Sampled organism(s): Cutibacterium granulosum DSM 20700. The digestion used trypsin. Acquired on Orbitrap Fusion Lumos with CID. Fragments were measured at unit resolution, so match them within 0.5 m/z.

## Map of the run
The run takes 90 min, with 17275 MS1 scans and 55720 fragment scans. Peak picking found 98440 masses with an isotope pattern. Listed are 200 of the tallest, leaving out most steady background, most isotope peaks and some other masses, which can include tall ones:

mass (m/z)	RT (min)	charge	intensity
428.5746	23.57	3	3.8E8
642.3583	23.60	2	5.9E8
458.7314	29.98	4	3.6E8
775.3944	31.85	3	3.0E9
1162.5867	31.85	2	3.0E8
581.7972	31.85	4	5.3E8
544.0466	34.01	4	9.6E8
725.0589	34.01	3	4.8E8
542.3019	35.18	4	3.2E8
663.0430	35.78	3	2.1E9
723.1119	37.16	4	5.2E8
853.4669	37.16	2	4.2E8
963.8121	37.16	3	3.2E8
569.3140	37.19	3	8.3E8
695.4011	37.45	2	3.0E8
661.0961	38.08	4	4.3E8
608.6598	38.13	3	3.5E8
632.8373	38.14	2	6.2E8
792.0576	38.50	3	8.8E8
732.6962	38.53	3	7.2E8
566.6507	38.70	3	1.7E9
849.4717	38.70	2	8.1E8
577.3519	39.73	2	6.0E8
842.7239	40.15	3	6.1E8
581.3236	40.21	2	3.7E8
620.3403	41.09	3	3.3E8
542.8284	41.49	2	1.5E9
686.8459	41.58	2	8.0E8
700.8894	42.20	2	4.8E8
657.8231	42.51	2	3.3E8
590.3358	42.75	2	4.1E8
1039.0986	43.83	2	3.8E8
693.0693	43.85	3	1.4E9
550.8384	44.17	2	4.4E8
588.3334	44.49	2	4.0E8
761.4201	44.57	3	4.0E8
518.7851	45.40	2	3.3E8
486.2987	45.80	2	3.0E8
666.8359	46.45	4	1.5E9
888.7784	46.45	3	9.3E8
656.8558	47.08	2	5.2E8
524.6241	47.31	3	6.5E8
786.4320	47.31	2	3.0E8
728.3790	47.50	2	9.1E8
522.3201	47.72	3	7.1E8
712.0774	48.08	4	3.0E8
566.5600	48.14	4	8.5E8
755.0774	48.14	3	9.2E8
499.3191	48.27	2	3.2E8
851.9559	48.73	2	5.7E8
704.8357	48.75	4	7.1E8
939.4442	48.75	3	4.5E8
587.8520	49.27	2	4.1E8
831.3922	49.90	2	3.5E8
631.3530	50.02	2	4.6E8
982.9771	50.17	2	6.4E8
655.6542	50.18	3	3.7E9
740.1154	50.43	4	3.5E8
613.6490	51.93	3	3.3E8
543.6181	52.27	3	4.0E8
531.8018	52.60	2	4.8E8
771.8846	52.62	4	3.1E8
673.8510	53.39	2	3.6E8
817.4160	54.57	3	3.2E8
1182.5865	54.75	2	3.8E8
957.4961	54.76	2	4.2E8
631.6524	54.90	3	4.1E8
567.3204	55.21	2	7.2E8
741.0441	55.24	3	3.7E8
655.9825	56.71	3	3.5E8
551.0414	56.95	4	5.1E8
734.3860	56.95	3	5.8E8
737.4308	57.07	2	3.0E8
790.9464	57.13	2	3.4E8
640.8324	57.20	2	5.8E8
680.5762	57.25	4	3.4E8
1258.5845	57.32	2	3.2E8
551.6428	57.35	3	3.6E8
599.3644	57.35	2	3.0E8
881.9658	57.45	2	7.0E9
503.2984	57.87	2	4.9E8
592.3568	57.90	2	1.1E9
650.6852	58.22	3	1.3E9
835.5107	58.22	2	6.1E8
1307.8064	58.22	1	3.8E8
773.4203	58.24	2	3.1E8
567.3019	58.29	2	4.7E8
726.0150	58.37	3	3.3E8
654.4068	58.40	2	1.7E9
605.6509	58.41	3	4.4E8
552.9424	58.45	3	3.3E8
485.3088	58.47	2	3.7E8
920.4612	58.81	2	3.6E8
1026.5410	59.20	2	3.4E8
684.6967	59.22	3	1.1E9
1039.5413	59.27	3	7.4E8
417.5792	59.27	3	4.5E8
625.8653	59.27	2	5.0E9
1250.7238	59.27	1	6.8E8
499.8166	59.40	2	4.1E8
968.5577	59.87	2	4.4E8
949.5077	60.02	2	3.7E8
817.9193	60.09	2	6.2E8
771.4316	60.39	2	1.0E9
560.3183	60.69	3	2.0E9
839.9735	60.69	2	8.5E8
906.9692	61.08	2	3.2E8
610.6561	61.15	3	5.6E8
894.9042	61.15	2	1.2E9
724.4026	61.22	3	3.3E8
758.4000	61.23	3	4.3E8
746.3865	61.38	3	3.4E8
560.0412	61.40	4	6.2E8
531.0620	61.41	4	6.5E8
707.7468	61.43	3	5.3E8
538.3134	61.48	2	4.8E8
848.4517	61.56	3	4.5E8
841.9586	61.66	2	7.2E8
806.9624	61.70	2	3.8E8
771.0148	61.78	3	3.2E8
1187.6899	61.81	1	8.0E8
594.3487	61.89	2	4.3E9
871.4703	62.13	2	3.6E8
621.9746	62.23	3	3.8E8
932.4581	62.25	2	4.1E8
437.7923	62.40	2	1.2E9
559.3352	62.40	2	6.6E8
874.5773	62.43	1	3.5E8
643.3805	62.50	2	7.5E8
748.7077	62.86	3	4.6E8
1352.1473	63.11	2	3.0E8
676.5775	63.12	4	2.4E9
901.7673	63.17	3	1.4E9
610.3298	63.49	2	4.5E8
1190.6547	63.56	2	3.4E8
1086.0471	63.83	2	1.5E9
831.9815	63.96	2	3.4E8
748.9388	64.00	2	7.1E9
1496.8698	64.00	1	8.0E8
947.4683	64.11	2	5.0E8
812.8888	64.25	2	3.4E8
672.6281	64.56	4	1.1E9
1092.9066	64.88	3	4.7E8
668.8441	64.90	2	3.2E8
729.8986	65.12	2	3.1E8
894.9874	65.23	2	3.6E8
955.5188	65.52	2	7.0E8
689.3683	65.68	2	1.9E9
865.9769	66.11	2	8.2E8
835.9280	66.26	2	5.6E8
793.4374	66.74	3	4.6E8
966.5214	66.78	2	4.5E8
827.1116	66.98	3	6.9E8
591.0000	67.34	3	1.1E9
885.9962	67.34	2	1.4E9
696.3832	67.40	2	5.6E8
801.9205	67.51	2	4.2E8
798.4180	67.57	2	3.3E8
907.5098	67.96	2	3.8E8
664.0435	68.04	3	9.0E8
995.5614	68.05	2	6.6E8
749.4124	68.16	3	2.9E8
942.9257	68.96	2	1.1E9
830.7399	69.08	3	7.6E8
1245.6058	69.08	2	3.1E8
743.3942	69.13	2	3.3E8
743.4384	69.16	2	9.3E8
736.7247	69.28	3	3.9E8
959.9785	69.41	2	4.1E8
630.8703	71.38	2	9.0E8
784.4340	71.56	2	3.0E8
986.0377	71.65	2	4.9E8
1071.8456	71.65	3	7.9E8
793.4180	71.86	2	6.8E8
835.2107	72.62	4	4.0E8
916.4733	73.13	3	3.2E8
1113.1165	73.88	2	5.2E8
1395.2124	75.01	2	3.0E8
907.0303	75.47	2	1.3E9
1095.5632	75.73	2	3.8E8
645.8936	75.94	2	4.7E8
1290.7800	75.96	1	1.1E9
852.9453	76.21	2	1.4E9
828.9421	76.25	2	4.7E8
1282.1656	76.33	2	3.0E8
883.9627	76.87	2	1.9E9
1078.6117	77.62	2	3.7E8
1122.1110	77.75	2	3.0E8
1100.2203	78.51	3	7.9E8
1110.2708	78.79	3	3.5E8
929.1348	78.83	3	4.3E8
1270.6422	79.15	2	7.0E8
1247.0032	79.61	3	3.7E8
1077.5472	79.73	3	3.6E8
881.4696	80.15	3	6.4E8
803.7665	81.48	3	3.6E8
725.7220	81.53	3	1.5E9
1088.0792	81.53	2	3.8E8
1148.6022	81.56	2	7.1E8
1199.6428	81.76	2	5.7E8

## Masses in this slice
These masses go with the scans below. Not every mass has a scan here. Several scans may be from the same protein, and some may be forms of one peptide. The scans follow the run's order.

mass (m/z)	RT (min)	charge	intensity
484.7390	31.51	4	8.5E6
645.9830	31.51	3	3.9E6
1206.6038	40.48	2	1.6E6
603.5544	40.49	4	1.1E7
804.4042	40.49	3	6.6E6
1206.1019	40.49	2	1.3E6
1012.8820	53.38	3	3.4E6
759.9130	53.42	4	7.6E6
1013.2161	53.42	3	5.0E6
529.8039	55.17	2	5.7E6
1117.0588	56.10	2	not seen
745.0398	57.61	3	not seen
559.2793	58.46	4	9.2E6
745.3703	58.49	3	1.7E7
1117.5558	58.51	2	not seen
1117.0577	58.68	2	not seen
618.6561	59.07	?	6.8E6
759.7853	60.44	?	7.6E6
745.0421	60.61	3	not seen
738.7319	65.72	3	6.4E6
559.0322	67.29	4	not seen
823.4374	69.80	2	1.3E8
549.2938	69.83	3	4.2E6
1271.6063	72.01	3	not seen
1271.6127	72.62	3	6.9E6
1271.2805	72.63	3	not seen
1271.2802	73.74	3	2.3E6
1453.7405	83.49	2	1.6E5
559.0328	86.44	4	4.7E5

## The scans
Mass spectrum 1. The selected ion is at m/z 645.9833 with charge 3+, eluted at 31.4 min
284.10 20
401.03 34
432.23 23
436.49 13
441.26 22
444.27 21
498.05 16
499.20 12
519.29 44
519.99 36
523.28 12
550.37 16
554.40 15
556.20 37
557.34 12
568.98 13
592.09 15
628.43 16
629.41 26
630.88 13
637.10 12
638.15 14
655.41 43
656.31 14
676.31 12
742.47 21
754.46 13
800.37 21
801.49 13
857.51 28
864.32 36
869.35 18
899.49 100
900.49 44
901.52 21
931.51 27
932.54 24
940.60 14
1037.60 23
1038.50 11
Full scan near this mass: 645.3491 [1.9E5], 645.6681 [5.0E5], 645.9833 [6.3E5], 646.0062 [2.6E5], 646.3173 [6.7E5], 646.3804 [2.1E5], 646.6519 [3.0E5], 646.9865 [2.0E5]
Likeliest peptide: WVNRDEVPADVVDHER (very high, 99%)
Interpreted peaks: 441.26 (y3 +HER) | 556.20 (y4 +D) | 655.41 (y5 +V) | 754.46 (y6 +V) | 869.35 (y7 +D) | 940.60 (y8 +A) | 1037.60 (y9 +P) | 519.29 (y9 2+) | 568.98 (y10 2+ +V) | 800.37 (b6) | 401.03 (b6 2+) | 899.49 (b7 +V) | 592.09 (b10 2+ +PAD) | 557.34 (y4 M+1) | 656.31 (y5 M+1) | 801.49 (b6 M+1) | 900.49 (b7 M+1) | 1038.50 (y9 M+1)

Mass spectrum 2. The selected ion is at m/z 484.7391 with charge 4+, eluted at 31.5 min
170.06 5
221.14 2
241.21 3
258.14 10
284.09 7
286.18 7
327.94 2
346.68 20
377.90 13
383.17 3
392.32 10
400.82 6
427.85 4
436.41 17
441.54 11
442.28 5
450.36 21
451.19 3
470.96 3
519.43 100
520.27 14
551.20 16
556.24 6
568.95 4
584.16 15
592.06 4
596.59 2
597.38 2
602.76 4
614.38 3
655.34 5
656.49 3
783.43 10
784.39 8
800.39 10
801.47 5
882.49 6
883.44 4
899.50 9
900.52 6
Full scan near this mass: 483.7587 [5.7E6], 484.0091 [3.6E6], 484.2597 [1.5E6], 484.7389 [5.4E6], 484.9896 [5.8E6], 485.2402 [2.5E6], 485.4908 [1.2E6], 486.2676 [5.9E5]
Same neutral mass as scan 1, in a different charge state and at about the same time. Recurring here: that scan's b6, b6 2+, b7, y5, y9 2+ and y10 2+.
Likeliest peptide: WVNRDEVPADVVDHER (very high, 99%)
Interpreted peaks: 221.14 (y3 2+ +HER) | 655.34 (y5 +VD) | 377.90 (y6 2+ +V) | 470.96 (y8 2+ +AD) | 519.43 (y9 2+ +P) | 346.68 (y9 3+) | 568.95 (y10 2+ +V) | 551.20 (y14 3+) | 584.16 (y15 3+ +V) | 800.39 (b6) | 400.82 (b6 2+) | 899.50 (b7 +V) | 450.36 (b7 2+) | 383.17 (b3-NH3) | 783.43 (b6-NH3) | 882.49 (b7-NH3) | 258.14 (a2) | 656.49 (y5 M+1) | 801.47 (b6 M+1) | 883.44 (b7-NH3 M+1) | 900.52 (b7 M+1)

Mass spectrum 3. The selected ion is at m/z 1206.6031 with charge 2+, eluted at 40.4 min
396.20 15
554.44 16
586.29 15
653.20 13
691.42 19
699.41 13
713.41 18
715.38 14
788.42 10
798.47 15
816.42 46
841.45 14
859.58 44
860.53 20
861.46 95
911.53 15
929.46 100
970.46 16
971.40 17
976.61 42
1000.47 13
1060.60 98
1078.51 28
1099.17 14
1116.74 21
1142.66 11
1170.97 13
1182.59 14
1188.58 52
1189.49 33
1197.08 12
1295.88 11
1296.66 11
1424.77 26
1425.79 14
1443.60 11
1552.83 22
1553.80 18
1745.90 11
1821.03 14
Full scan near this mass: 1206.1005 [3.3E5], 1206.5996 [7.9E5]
Likeliest peptide: LGGFYKENC(cam)LLEQPAVSDDKK at M+1 (high, 90%)
Interpreted peaks: 691.42 (y6) | 859.58 (y8 +PA) | 1116.74 (y10 +EQ) | 1745.90 (y15) | 1182.59 (b10) | 1424.77 (b12 +LE) | 1552.83 (b13 +Q) | 841.45 (y8-H2O) | 970.46 (y9-NH3) | 816.42 (b14-H2O 2+) | 1197.08 (prec-H2O 2+) | 860.53 (y8 M+1) | 1425.79 (b12 M+1) | 1553.80 (b13 M+1)

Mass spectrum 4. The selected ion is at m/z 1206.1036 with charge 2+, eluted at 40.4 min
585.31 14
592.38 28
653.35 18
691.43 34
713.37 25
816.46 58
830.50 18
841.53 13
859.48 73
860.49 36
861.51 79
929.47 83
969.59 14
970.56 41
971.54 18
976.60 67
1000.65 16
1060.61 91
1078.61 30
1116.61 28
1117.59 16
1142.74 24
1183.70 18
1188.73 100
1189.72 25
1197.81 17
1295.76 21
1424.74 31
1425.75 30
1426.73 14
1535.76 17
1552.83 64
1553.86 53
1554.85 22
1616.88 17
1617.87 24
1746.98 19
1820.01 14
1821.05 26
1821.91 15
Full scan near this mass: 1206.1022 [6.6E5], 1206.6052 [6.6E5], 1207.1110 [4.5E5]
Likeliest peptide: LGGFYKENC(cam)LLEQPAVSDDKK (high, 90%)
Interpreted peaks: 592.38 (y5) | 691.43 (y6 +V) | 859.48 (y8 +PA) | 1116.61 (y10 +EQ) | 1616.88 (y14) | 1295.76 (b11) | 1424.74 (b12 +E) | 1552.83 (b13 +Q) | 1820.01 (b16 +PAV) | 841.53 (y8-H2O) | 969.59 (y9-H2O) | 970.56 (y9-NH3) | 1535.76 (b13-NH3) | 860.49 (y8 M+1) | 971.54 (y9-NH3 M+1) | 1117.59 (y10 M+1) | 1425.75 (b12 M+1) | 1553.86 (b13 M+1)

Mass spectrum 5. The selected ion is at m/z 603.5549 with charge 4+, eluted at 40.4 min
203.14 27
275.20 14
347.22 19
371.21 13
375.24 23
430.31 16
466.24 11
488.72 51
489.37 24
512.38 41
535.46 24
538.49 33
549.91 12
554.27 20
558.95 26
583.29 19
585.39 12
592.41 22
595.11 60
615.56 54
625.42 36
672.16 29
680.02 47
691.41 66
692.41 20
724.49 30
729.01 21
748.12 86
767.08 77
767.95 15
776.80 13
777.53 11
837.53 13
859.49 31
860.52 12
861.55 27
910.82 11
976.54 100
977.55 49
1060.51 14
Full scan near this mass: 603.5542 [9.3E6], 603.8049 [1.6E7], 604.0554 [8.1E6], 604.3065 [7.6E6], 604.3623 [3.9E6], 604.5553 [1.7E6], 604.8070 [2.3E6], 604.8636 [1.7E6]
The same neutral mass as scan 4, at another charge and at about the same time. The peaks in common include scan 4's y5, y6 and y8.
Likeliest peptide: LGGFYKENC(cam)LLEQPAVSDDKK (very high, 99%)
Interpreted peaks: 275.20 (y2 +KK) | 592.41 (y5 +SDD) | 691.41 (y6 +V) | 859.49 (y8 +PA) | 430.31 (y8 2+) | 558.95 (y10 2+ +EQ) | 615.56 (y11 2+ +L) | 672.16 (y12 2+ +L) | 625.42 (y16 3+) | 680.02 (y17 3+ +Y) | 729.01 (y18 3+ +F) | 748.12 (y19 3+ +G) | 767.08 (y20 3+ +G) | 375.24 (b4) | 535.46 (b9 2+) | 776.80 (b13 2+) | 910.82 (b16 2+ +PAV) | 549.91 (y10-H2O 2+) | 347.22 (a4) | 692.41 (y6 M+1) | 860.52 (y8 M+1)

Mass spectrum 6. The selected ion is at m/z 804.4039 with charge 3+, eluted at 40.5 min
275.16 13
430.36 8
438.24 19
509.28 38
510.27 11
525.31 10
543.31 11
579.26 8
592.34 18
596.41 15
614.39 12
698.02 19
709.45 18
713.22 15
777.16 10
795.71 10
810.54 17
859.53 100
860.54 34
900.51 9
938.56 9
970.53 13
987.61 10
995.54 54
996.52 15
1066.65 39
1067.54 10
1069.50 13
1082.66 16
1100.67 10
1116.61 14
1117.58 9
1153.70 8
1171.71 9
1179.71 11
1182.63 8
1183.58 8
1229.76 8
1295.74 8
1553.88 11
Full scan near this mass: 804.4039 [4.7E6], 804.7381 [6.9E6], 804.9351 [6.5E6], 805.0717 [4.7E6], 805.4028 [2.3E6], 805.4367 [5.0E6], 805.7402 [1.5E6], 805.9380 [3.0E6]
Same neutral mass as scan 5, in a different charge state and at about the same time. The peaks in common include scan 5's b13 2+, y2, y5, y8 and y8 2+.
Likeliest peptide: LGGFYKENC(cam)LLEQPAVSDDKK (high, 90%)
Interpreted peaks: 275.16 (y2 +KK) | 592.34 (y5 +SDD) | 859.53 (y8 +PAV) | 430.36 (y8 2+) | 987.61 (y9 +Q) | 1116.61 (y10 +E) | 1229.76 (y11 +L) | 1069.50 (b9) | 1182.63 (b10 +L) | 1295.74 (b11 +L) | 713.22 (b12 2+ +E) | 777.16 (b13 2+ +Q) | 970.53 (y9-NH3) | 860.54 (y8 M+1) | 1117.58 (y10 M+1)

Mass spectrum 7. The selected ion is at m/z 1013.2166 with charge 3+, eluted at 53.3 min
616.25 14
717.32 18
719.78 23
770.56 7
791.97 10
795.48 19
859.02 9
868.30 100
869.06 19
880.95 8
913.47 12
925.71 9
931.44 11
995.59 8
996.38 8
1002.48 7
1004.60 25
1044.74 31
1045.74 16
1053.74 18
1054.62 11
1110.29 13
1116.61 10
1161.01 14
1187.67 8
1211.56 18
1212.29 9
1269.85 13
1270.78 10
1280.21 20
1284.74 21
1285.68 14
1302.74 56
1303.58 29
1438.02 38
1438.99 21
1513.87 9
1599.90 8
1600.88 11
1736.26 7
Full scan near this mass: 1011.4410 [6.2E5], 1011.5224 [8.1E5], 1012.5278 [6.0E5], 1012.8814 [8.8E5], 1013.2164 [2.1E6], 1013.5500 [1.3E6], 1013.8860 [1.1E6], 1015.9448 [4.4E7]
Likeliest peptide: SYEVHTTLANADPSLPAPKPLVTSISTVK at M+1 (high, 90%)
Interpreted peaks: 1044.74 (y10) | 1269.85 (y12 +PK) | 1438.02 (y14 +PA) | 719.78 (y14 2+) | 868.30 (y17 2+ +PSL) | 925.71 (y18 2+ +D) | 1053.74 (y21 2+ +ANA) | 1110.29 (y22 2+ +L) | 1161.01 (y23 2+ +T) | 1211.56 (y24 2+ +T) | 1280.21 (y25 2+ +H) | 616.25 (b5) | 717.32 (b6 +T) | 931.44 (b8 +TL) | 1002.48 (b9 +A) | 1116.61 (b10 +N) | 1187.67 (b11 +A) | 1599.90 (b15) | 913.47 (b8-H2O) | 1284.74 (b12-H2O) | 1270.78 (y12 M+1) | 1438.99 (y14 M+1)

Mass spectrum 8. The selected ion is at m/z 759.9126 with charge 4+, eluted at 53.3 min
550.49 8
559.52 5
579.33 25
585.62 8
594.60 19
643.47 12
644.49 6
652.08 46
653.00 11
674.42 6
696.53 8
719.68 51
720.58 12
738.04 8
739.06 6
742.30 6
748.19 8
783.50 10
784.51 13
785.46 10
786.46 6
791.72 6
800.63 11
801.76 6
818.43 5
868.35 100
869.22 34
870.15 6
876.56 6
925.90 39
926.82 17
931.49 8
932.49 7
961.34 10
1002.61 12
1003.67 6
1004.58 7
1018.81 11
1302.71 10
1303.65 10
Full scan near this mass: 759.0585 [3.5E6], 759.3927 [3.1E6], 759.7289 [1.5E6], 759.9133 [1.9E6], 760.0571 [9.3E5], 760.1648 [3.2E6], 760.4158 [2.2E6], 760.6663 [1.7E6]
Likeliest peptide: SYEVHTTLANADPSLPAPKPLVTSISTVK (high, 90%)
Interpreted peaks: 719.68 (y14 2+) | 868.35 (y17 2+ +PSL) | 579.33 (y17 3+) | 925.90 (y18 2+ +D) | 961.34 (y19 2+ +A) | 818.43 (b7) | 931.49 (b8 +L) | 1002.61 (b9 +A) | 594.60 (b11 2+ +NA) | 1302.71 (b12 +D) | 652.08 (b12 2+) | 800.63 (b15 2+ +PSL) | 1003.67 (b9 M+1) | 1303.65 (b12 M+1)

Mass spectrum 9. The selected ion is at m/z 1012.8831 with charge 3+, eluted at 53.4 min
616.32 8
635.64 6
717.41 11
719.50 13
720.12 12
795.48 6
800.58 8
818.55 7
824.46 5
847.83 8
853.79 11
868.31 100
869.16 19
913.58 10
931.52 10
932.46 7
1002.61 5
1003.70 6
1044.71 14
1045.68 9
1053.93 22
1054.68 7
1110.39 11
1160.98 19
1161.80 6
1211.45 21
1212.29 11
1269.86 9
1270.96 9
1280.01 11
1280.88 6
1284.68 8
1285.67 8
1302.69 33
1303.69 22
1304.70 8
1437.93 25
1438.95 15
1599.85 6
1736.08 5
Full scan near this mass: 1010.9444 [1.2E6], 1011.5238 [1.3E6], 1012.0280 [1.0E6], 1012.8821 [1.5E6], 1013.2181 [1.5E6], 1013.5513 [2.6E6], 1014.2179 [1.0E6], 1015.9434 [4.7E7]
The same neutral mass as scan 8, at another charge and at about the same time. Shared peaks include that scan's b7, b8, b9, b12, b15 2+, y14 2+ and y17 2+.
Likeliest peptide: SYEVHTTLANADPSLPAPKPLVTSISTVK (high, 90%)
Interpreted peaks: 1044.71 (y10) | 1269.86 (y12 +PK) | 1437.93 (y14 +PA) | 719.50 (y14 2+) | 868.31 (y17 2+ +PSL) | 1053.93 (y21 2+) | 1110.39 (y22 2+ +L) | 1160.98 (y23 2+ +T) | 1211.45 (y24 2+ +T) | 1280.01 (y25 2+ +H) | 853.79 (y25 3+) | 616.32 (b5) | 717.41 (b6 +T) | 818.55 (b7 +T) | 931.52 (b8 +L) | 1002.61 (b9 +A) | 1302.69 (b12 +NAD) | 1599.85 (b15 +PSL) | 800.58 (b15 2+) | 913.58 (b8-H2O) | 1284.68 (b12-H2O) | 1285.67 (b12-NH3) | 932.46 (b8 M+1) | 1270.96 (y12 M+1) | 1303.69 (b12 M+1) | 1438.95 (y14 M+1)

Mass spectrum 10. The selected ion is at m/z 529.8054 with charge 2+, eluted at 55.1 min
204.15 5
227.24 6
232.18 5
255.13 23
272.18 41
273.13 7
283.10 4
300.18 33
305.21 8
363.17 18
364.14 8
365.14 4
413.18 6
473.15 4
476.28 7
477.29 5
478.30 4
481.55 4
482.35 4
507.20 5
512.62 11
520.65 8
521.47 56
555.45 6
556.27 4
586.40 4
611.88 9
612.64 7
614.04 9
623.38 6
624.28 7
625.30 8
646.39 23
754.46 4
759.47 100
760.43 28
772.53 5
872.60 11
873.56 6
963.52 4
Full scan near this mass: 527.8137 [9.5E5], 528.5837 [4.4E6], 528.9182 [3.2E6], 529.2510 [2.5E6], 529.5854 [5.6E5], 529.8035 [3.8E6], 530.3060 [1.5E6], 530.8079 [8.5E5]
Likeliest peptide: WLLNNLTGK (very high, 99%)
Interpreted peaks: 204.15 (y2 +GK) | 305.21 (y3 +T) | 646.39 (y6 +NNL) | 759.47 (y7 +L) | 872.60 (y8 +L) | 300.18 (b2 +WL) | 413.18 (b3 +L) | 754.46 (b6 +NNL) | 623.38 (b5-H2O) | 624.28 (b5-NH3) | 272.18 (a2) | 520.65 (prec-H2O 2+) | 760.43 (y7 M+1) | 873.56 (y8 M+1)

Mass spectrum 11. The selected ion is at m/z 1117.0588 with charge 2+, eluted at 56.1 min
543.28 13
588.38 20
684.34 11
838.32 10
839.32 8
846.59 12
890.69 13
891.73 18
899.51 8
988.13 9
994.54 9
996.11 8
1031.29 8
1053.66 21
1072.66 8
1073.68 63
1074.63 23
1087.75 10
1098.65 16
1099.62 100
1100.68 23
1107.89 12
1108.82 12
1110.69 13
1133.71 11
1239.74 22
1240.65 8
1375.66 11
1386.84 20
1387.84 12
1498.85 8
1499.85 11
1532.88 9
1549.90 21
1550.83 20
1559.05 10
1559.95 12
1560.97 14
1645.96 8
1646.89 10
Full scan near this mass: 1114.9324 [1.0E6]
Likeliest peptide: IELADAAYFEGNTHIYLHR (very high, 99%)
Interpreted peaks: 588.38 (y4) | 1053.66 (y8) | 1110.69 (y9 +G) | 1239.74 (y10 +E) | 1386.84 (y11 +F) | 1549.90 (y12 +Y) | 846.59 (y14 2+ +AA) | 996.11 (y17 2+ +LAD) | 684.34 (b7) | 994.54 (b9 +YF) | 1532.88 (b14) | 1645.96 (b15 +I) | 1240.65 (y10 M+1) | 1387.84 (y11 M+1) | 1550.83 (y12 M+1)

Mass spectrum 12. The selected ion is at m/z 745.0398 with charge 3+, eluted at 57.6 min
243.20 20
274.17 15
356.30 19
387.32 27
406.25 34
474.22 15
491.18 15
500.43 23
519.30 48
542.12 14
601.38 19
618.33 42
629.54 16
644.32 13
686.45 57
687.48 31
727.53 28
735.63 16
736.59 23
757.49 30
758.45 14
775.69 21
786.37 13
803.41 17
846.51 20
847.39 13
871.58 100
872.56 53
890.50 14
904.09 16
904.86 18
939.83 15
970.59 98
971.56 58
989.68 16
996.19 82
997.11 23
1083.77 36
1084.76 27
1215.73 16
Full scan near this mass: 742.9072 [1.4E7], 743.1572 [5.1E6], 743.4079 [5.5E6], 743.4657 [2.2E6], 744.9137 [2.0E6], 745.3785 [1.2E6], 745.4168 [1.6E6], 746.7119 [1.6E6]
Likeliest peptide: IELADAAYFEGNTHIYLHR (high, 90%)
Interpreted peaks: 775.69 (y12 2+) | 846.51 (y14 2+ +AA) | 904.09 (y15 2+ +D) | 939.83 (y16 2+ +A) | 996.19 (y17 2+ +L) | 243.20 (b2 +IE) | 356.30 (b3 +L) | 542.12 (b5 +AD) | 904.86 (b16 2+)

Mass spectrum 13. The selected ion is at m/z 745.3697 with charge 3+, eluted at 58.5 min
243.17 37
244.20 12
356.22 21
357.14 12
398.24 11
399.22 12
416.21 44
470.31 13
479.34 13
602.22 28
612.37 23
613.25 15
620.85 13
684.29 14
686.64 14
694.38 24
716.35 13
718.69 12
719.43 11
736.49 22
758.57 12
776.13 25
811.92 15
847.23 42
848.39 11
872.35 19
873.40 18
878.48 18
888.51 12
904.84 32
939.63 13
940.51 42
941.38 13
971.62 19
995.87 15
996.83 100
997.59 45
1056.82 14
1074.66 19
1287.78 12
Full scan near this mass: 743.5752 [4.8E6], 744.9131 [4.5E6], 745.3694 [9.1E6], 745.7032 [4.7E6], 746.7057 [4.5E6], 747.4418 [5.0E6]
Likeliest peptide: IELADAAYFEGN(deam)THIYLHR (low, 40%)
Interpreted peaks: 939.63 (y7) | 470.31 (y7 2+) | 620.85 (y10 2+ +EGN(deam)) | 694.38 (y11 2+ +F) | 776.13 (y12 2+ +Y) | 904.84 (y15 2+ +DAA) | 996.83 (y17 2+ +LA) | 243.17 (b2 +IE) | 356.22 (b3 +L) | 684.29 (b7) | 758.57 (b14-H2O 2+) | 399.22 (a4) | 847.23 (y14 2+ or b8)

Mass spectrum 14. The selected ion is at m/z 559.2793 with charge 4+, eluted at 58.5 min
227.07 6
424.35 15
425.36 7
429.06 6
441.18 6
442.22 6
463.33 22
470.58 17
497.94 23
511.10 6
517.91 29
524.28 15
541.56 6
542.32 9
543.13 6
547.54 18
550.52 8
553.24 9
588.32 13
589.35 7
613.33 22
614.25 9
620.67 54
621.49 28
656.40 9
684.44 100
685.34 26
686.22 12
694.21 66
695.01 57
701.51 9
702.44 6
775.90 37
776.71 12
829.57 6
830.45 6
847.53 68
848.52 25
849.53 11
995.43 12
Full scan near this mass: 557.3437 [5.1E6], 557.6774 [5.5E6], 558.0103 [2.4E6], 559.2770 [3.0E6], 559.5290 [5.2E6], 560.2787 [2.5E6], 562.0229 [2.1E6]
Likeliest peptide: IELADAAYFEGN(deam)THIYLHR (moderate, 80%)
Interpreted peaks: 588.32 (y4) | 701.51 (y5 +I) | 470.58 (y7 2+ +TH) | 620.67 (y10 2+ +EGN(deam)) | 694.21 (y11 2+ +F) | 463.33 (y11 3+) | 775.90 (y12 2+ +Y) | 517.91 (y12 3+) | 541.56 (y13 3+ +A) | 542.32 (b5) | 613.33 (b6 +A) | 684.44 (b7 +A) | 424.35 (b8 2+ +Y) | 497.94 (b9 2+ +F) | 547.54 (y9-H2O 2+) | 524.28 (b5-H2O) | 829.57 (b8-H2O) | 830.45 (b8-NH3) | 553.24 (b10-H2O 2+) | 656.40 (a7) | 614.25 (b6 M+1) | 685.34 (b7 M+1)

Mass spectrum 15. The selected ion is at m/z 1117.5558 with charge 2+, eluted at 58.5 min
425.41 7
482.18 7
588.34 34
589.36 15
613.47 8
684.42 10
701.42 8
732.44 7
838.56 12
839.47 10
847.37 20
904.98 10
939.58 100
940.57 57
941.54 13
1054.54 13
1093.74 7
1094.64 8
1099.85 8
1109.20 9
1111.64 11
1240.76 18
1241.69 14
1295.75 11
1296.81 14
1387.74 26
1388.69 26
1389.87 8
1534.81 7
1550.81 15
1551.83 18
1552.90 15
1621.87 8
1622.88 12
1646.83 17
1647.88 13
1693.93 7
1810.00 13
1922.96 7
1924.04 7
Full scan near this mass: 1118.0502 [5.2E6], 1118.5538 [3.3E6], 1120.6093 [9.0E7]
Likeliest peptide: IELADAAYFEGN(deam)THIYLHR (high, 95%)
Interpreted peaks: 425.41 (y3 +LHR) | 588.34 (y4 +Y) | 701.42 (y5 +I) | 838.56 (y6 +H) | 939.58 (y7 +T) | 1054.54 (y8 +N(deam)) | 1111.64 (y9 +G) | 1240.76 (y10 +E) | 1387.74 (y11 +F) | 1550.81 (y12 +Y) | 1621.87 (y13 +A) | 613.47 (b6) | 684.42 (b7 +A) | 1295.75 (b12) | 1646.83 (b15 +THI) | 1810.00 (b16 +Y) | 1922.96 (b17 +L) | 1093.74 (y9-H2O) | 1094.64 (y9-NH3) | 847.37 (b8 or y14 2+) | 589.36 (y4 M+1) | 940.57 (y7 M+1) | 1241.69 (y10 M+1) | 1388.69 (y11 M+1) | 1551.83 (y12 M+1) | 1647.88 (b15 M+1) | 1924.04 (b17 M+1)

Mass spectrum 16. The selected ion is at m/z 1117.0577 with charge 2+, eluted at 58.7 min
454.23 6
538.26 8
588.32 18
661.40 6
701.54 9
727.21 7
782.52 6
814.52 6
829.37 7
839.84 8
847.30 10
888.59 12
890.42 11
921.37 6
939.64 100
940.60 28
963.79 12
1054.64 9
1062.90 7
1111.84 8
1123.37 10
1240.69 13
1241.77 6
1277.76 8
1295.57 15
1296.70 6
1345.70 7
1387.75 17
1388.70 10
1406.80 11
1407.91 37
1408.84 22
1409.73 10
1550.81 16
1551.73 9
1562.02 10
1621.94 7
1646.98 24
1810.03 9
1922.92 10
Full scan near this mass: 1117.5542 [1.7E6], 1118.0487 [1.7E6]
Likeliest peptide: IELADAAYFEGNTHIYLHR (high, 90%)
Interpreted peaks: 588.32 (y4) | 701.54 (y5 +I) | 847.30 (b8) | 1123.37 (b10 +FE) | 921.37 (y7-H2O) | 829.37 (b8-H2O) | 1277.76 (b12-NH3) | 814.52 (b15-H2O 2+) | 939.64 (y7 or y16 2+)

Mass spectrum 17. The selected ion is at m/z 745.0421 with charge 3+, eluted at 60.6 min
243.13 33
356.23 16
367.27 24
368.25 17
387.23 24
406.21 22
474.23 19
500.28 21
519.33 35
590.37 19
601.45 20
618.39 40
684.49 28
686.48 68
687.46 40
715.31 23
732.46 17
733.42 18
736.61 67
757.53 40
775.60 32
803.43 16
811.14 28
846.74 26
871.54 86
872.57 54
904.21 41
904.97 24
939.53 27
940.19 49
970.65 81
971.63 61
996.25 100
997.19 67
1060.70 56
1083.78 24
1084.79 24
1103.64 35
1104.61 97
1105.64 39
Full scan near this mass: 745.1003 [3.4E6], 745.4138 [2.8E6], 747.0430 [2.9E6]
Same precursor as scan 12, but 3 min later. Recurring here: scan 12's b2, b3, y12 2+, y14 2+, y15 2+ and y17 2+.
Likeliest peptide: IELADAAYFEGNTHIYLHR (very high, 99%)
Interpreted peaks: 939.53 (y7) | 775.60 (y12 2+) | 811.14 (y13 2+ +A) | 846.74 (y14 2+ +A) | 904.21 (y15 2+ +D) | 996.25 (y17 2+ +LA) | 1060.70 (y18 2+ +E) | 243.13 (b2 +IE) | 356.23 (b3 +L) | 684.49 (b7 or y5-NH3)

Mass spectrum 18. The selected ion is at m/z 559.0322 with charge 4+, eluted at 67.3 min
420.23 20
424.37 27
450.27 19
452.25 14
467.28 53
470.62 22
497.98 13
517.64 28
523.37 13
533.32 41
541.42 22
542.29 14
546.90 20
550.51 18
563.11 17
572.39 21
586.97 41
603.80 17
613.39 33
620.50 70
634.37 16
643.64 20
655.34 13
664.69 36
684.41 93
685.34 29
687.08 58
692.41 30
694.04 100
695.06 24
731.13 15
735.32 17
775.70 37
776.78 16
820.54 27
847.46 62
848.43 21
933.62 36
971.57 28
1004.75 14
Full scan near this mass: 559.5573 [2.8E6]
Likeliest peptide: IELADAAYFEGNTHIYLHR (very high, 99%)
Interpreted peaks: 620.50 (y10 2+) | 694.04 (y11 2+ +F) | 775.70 (y12 2+ +Y) | 517.64 (y12 3+) | 664.69 (y17 3+) | 613.39 (b6) | 684.41 (b7 +A) | 847.46 (b8 +Y) | 497.98 (b9 2+ +F) | 687.08 (b18 3+) | 820.54 (y6-H2O) | 685.34 (b7 M+1) | 848.43 (b8 M+1)

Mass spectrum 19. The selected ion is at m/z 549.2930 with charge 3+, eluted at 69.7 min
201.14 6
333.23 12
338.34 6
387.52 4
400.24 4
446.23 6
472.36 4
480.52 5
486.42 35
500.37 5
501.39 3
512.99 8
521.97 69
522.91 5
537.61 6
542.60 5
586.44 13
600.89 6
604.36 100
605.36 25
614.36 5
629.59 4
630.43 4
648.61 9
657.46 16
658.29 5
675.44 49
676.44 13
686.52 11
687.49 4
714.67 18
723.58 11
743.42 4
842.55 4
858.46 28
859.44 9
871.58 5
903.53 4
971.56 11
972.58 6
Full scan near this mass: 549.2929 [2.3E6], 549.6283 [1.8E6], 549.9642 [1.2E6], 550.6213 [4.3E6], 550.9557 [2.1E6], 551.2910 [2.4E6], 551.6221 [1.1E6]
Likeliest peptide: TVAQTLEDLAGTIGEK (very high, 99%)
Interpreted peaks: 333.23 (y3 +GEK) | 446.23 (y4 +I) | 604.36 (y6 +GT) | 675.44 (y7 +A) | 338.34 (y7 2+) | 903.53 (y9 +DL) | 723.58 (y14 2+) | 201.14 (b2 +TV) | 400.24 (b4 +AQ) | 614.36 (b6 +TL) | 743.42 (b7 +E) | 858.46 (b8 +D) | 971.56 (b9 +L) | 486.42 (b9 2+) | 521.97 (b10 2+ +A) | 600.89 (b12 2+ +GT) | 512.99 (b10-H2O 2+) | 648.61 (b13-H2O 2+) | 586.44 (a6 or y6-H2O) | 657.46 (b13 2+ or y7-H2O) | 605.36 (y6 M+1) | 676.44 (y7 M+1) | 859.44 (b8 M+1) | 972.58 (b9 M+1)

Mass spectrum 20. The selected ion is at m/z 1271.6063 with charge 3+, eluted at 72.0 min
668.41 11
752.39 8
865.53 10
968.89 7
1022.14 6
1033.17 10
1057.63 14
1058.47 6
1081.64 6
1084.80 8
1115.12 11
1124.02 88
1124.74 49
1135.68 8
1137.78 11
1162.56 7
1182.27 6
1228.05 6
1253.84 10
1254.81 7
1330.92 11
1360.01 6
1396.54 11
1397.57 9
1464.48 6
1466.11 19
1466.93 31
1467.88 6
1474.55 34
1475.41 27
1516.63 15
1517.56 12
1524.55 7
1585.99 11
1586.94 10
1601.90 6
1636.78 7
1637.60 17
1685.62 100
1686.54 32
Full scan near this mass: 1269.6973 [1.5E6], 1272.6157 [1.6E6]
Likeliest peptide: SQDLPPQVGVMVEYTGEDTEAVHGVC(cam)LQIAAMN(deam)PR (low, 40%); else SQDLPPQVGVMVEYTGEDTEAVHGVC(cam)LQ(deam)IAAMNPR (very low, 35%)
These differ only in where the modification sits.
Interpreted peaks under the best match: 1330.92 (y12) | 1396.54 (y25 2+) | 1474.55 (y27 2+ +GV) | 1524.55 (y28 2+ +V) | 1636.78 (y30 2+ +PQ) | 1685.62 (y31 2+ +P) | 865.53 (b8) | 1115.12 (b21-H2O 2+) | 1124.02 (b21 2+ or y31 3+) | 1466.11 (y27-H2O 2+ or y27-NH3 2+)

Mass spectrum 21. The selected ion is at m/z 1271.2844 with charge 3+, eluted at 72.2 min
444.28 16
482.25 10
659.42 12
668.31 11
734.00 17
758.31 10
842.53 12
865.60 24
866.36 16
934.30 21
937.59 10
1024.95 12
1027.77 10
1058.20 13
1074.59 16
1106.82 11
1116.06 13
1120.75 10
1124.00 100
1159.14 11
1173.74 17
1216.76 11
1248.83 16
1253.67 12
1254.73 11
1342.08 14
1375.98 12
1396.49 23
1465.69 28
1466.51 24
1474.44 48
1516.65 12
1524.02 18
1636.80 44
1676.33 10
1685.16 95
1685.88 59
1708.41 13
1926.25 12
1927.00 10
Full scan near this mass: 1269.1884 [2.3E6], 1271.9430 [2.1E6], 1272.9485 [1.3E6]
Likeliest peptide: SQDLPPQVGVMVEYTGEDTEAVHGVC(cam)LQIAAMNPR (high, 90%)
Interpreted peaks: 659.42 (y6) | 734.00 (y13 2+) | 934.30 (y17 2+) | 1216.76 (y22 2+) | 1396.49 (y25 2+ +MVE) | 1474.44 (y27 2+ +GV) | 1524.02 (y28 2+ +V) | 1685.16 (y31 2+ +PPQ) | 444.28 (b4) | 865.60 (b8) | 1124.00 (b21 2+ or y31 3+) | 1173.74 (y10 or b22 2+)

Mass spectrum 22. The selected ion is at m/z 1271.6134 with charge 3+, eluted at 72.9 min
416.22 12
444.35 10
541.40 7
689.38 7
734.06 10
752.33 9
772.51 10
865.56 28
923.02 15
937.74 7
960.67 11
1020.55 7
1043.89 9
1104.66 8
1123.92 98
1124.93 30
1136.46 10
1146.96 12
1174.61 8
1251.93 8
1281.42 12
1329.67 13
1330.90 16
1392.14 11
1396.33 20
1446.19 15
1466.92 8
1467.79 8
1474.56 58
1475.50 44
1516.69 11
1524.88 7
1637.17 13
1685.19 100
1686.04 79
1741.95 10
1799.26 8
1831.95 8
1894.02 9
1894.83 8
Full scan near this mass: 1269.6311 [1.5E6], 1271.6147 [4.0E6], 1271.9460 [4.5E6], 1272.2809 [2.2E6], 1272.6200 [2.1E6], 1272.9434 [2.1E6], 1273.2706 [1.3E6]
Likeliest peptide: SQDLPPQVGVMVEYTGEDTEAVHGVC(cam)LQ(deam)IAAMNPR (low, 40%); else SQDLPPQVGVMVEYTGEDTEAVHGVC(cam)LQIAAMNPR at M+1 (very low, 25%); else SQDLPPQVGVMVEYTGEDTEAVHGVC(cam)LQIAAMN(deam)PR (very low, 10%)
Interpreted peaks under the best match: 772.51 (y7) | 1174.61 (y10 +C(cam)LQ(deam)) | 1330.90 (y12 +GV) | 1446.19 (y26 2+) | 1474.56 (y27 2+ +G) | 1637.17 (y30 2+ +PQV) | 1685.19 (y31 2+ +P) | 1741.95 (y32 2+ +L) | 1799.26 (y33 2+ +D) | 444.35 (b4) | 541.40 (b5 +P) | 865.56 (b8 +PQV) | 1251.93 (b12) | 416.22 (a4) | 1123.92 (b21 2+ or y31 3+)

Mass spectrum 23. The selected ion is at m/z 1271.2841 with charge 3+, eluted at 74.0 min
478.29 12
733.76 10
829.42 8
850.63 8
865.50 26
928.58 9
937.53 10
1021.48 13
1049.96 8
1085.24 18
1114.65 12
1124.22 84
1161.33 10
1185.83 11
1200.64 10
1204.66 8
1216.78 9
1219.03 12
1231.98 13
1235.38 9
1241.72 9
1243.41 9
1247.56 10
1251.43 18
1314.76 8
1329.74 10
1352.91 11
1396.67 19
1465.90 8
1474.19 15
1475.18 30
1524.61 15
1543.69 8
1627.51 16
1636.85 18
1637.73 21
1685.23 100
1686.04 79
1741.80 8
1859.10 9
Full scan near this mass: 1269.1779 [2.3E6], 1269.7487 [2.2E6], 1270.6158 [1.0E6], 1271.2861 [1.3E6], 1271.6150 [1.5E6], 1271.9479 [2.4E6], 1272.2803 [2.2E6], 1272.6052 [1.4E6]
Same precursor as scan 21, but 2 min later. Shared peaks include scan 21's b8, y13 2+, y22 2+, y27 2+ and y31 2+.
Likeliest peptide: SQDLPPQVGVMVEYTGEDTEAVHGVC(cam)LQIAAMNPR (high, 90%)
Interpreted peaks: 1329.74 (y12) | 733.76 (y13 2+ +H) | 1636.85 (y15 +AV) | 1216.78 (y22 2+) | 1474.19 (y27 2+) | 1685.23 (y31 2+) | 1741.80 (y32 2+ +L) | 1161.33 (y32 3+) | 865.50 (b8) | 1021.48 (b10 +GV) | 1251.43 (b12 +MV) | 1543.69 (b14 +EY) | 1124.22 (b21 2+) | 1627.51 (y30-H2O 2+) | 1637.73 (y15 M+1)

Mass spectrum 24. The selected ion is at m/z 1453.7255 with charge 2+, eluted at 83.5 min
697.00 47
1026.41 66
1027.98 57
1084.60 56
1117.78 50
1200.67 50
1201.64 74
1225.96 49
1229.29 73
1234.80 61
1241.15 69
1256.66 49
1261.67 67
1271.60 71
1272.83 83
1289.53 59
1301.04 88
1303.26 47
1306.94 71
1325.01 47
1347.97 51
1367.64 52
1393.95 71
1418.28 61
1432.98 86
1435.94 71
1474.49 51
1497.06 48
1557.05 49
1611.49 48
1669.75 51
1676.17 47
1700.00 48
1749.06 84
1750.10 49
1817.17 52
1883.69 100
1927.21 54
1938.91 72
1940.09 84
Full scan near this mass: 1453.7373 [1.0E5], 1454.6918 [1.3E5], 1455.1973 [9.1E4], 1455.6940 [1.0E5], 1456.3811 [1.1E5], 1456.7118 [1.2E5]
Likeliest peptide: none found

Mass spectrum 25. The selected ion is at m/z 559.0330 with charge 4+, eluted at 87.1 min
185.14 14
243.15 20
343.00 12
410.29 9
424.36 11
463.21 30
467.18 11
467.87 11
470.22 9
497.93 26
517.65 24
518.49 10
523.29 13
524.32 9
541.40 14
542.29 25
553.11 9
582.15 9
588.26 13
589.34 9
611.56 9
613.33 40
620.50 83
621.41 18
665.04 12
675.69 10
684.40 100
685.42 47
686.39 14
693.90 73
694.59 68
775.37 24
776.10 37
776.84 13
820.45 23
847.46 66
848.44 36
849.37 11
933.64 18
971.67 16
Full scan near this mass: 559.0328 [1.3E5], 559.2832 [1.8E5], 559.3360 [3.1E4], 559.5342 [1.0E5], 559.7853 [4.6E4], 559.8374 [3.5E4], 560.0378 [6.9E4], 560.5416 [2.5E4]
Same precursor as scan 18, but 20 min later. Shared peaks include scan 18's b6, b7, b8, b9 2+, y10 2+, y11 2+ and y12 2+.
Likeliest peptide: IELADAAYFEGNTHIYLHR (high, 90%)
Interpreted peaks: 588.26 (y4) | 620.50 (y10 2+) | 693.90 (y11 2+ +F) | 463.21 (y11 3+) | 775.37 (y12 2+ +Y) | 243.15 (b2 +IE) | 542.29 (b5 +LAD) | 613.33 (b6 +A) | 684.40 (b7 +A) | 847.46 (b8 +Y) | 424.36 (b8 2+) | 497.93 (b9 2+ +F) | 820.45 (y6-H2O) | 685.42 (b7 M+1) | 848.44 (b8 M+1)

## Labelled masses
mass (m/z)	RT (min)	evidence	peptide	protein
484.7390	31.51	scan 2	WVNRDEVPADVVDHER	tsf
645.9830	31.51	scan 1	WVNRDEVPADVVDHER	tsf
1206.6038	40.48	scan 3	LGGFYKENC(cam)LLEQPAVSDDKK at M+1	tsf
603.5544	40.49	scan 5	LGGFYKENC(cam)LLEQPAVSDDKK	tsf
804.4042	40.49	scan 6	LGGFYKENC(cam)LLEQPAVSDDKK	tsf
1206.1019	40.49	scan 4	LGGFYKENC(cam)LLEQPAVSDDKK	tsf
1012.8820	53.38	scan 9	SYEVHTTLANADPSLPAPKPLVTSISTVK	L,D-transpeptidase (U1GH79)
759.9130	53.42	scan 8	SYEVHTTLANADPSLPAPKPLVTSISTVK	L,D-transpeptidase (U1GH79)
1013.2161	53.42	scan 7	SYEVHTTLANADPSLPAPKPLVTSISTVK at M+1	L,D-transpeptidase (U1GH79)
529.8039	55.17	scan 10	WLLNNLTGK	L,D-transpeptidase (U1GH79)
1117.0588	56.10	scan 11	IELADAAYFEGNTHIYLHR	tsf
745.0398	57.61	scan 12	IELADAAYFEGNTHIYLHR	tsf
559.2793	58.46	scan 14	IELADAAYFEGN(deam)THIYLHR (uncertain)	tsf, if the peptide is right
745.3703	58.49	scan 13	IELADAAYFEGN(deam)THIYLHR (only a guess)	tsf, if the peptide is right
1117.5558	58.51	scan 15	IELADAAYFEGN(deam)THIYLHR	tsf
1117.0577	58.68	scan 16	IELADAAYFEGNTHIYLHR	tsf
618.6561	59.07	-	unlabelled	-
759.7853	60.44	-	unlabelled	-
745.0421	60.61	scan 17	IELADAAYFEGNTHIYLHR	tsf
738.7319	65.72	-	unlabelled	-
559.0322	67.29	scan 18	IELADAAYFEGNTHIYLHR	tsf
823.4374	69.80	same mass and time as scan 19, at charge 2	TVAQTLEDLAGTIGEK	tsf
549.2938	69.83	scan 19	TVAQTLEDLAGTIGEK	tsf
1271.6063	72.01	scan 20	SQDLPPQVGVMVEYTGEDTEAVHGVC(cam)LQIAAMN(deam)PR (only a guess)	tsf, if the peptide is right
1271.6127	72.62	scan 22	SQDLPPQVGVMVEYTGEDTEAVHGVC(cam)LQ(deam)IAAMNPR (only a guess)	tsf, if the peptide is right
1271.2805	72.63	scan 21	SQDLPPQVGVMVEYTGEDTEAVHGVC(cam)LQIAAMNPR	tsf
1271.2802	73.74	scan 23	SQDLPPQVGVMVEYTGEDTEAVHGVC(cam)LQIAAMNPR	tsf
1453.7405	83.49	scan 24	unlabelled	-
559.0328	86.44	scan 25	IELADAAYFEGNTHIYLHR	tsf

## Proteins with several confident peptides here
- Scans 1, 2, 3, 4, 5, 6, 11, 12, 15, 16, 17, 18, 19, 21, 23 and 25: 5 peptides of Elongation factor Ts (tsf, U1F3E8). These scans cover residues 116-150, 152-202 and 227-247 of its 270 residues. Scans 13, 14, 20 and 22 may belong here too.
- Scans 7, 8, 9 and 10: 2 peptides of L,D-transpeptidase (H641_02933, U1GH79). These scans cover residues 101-129 and 222-230 of its 390 residues.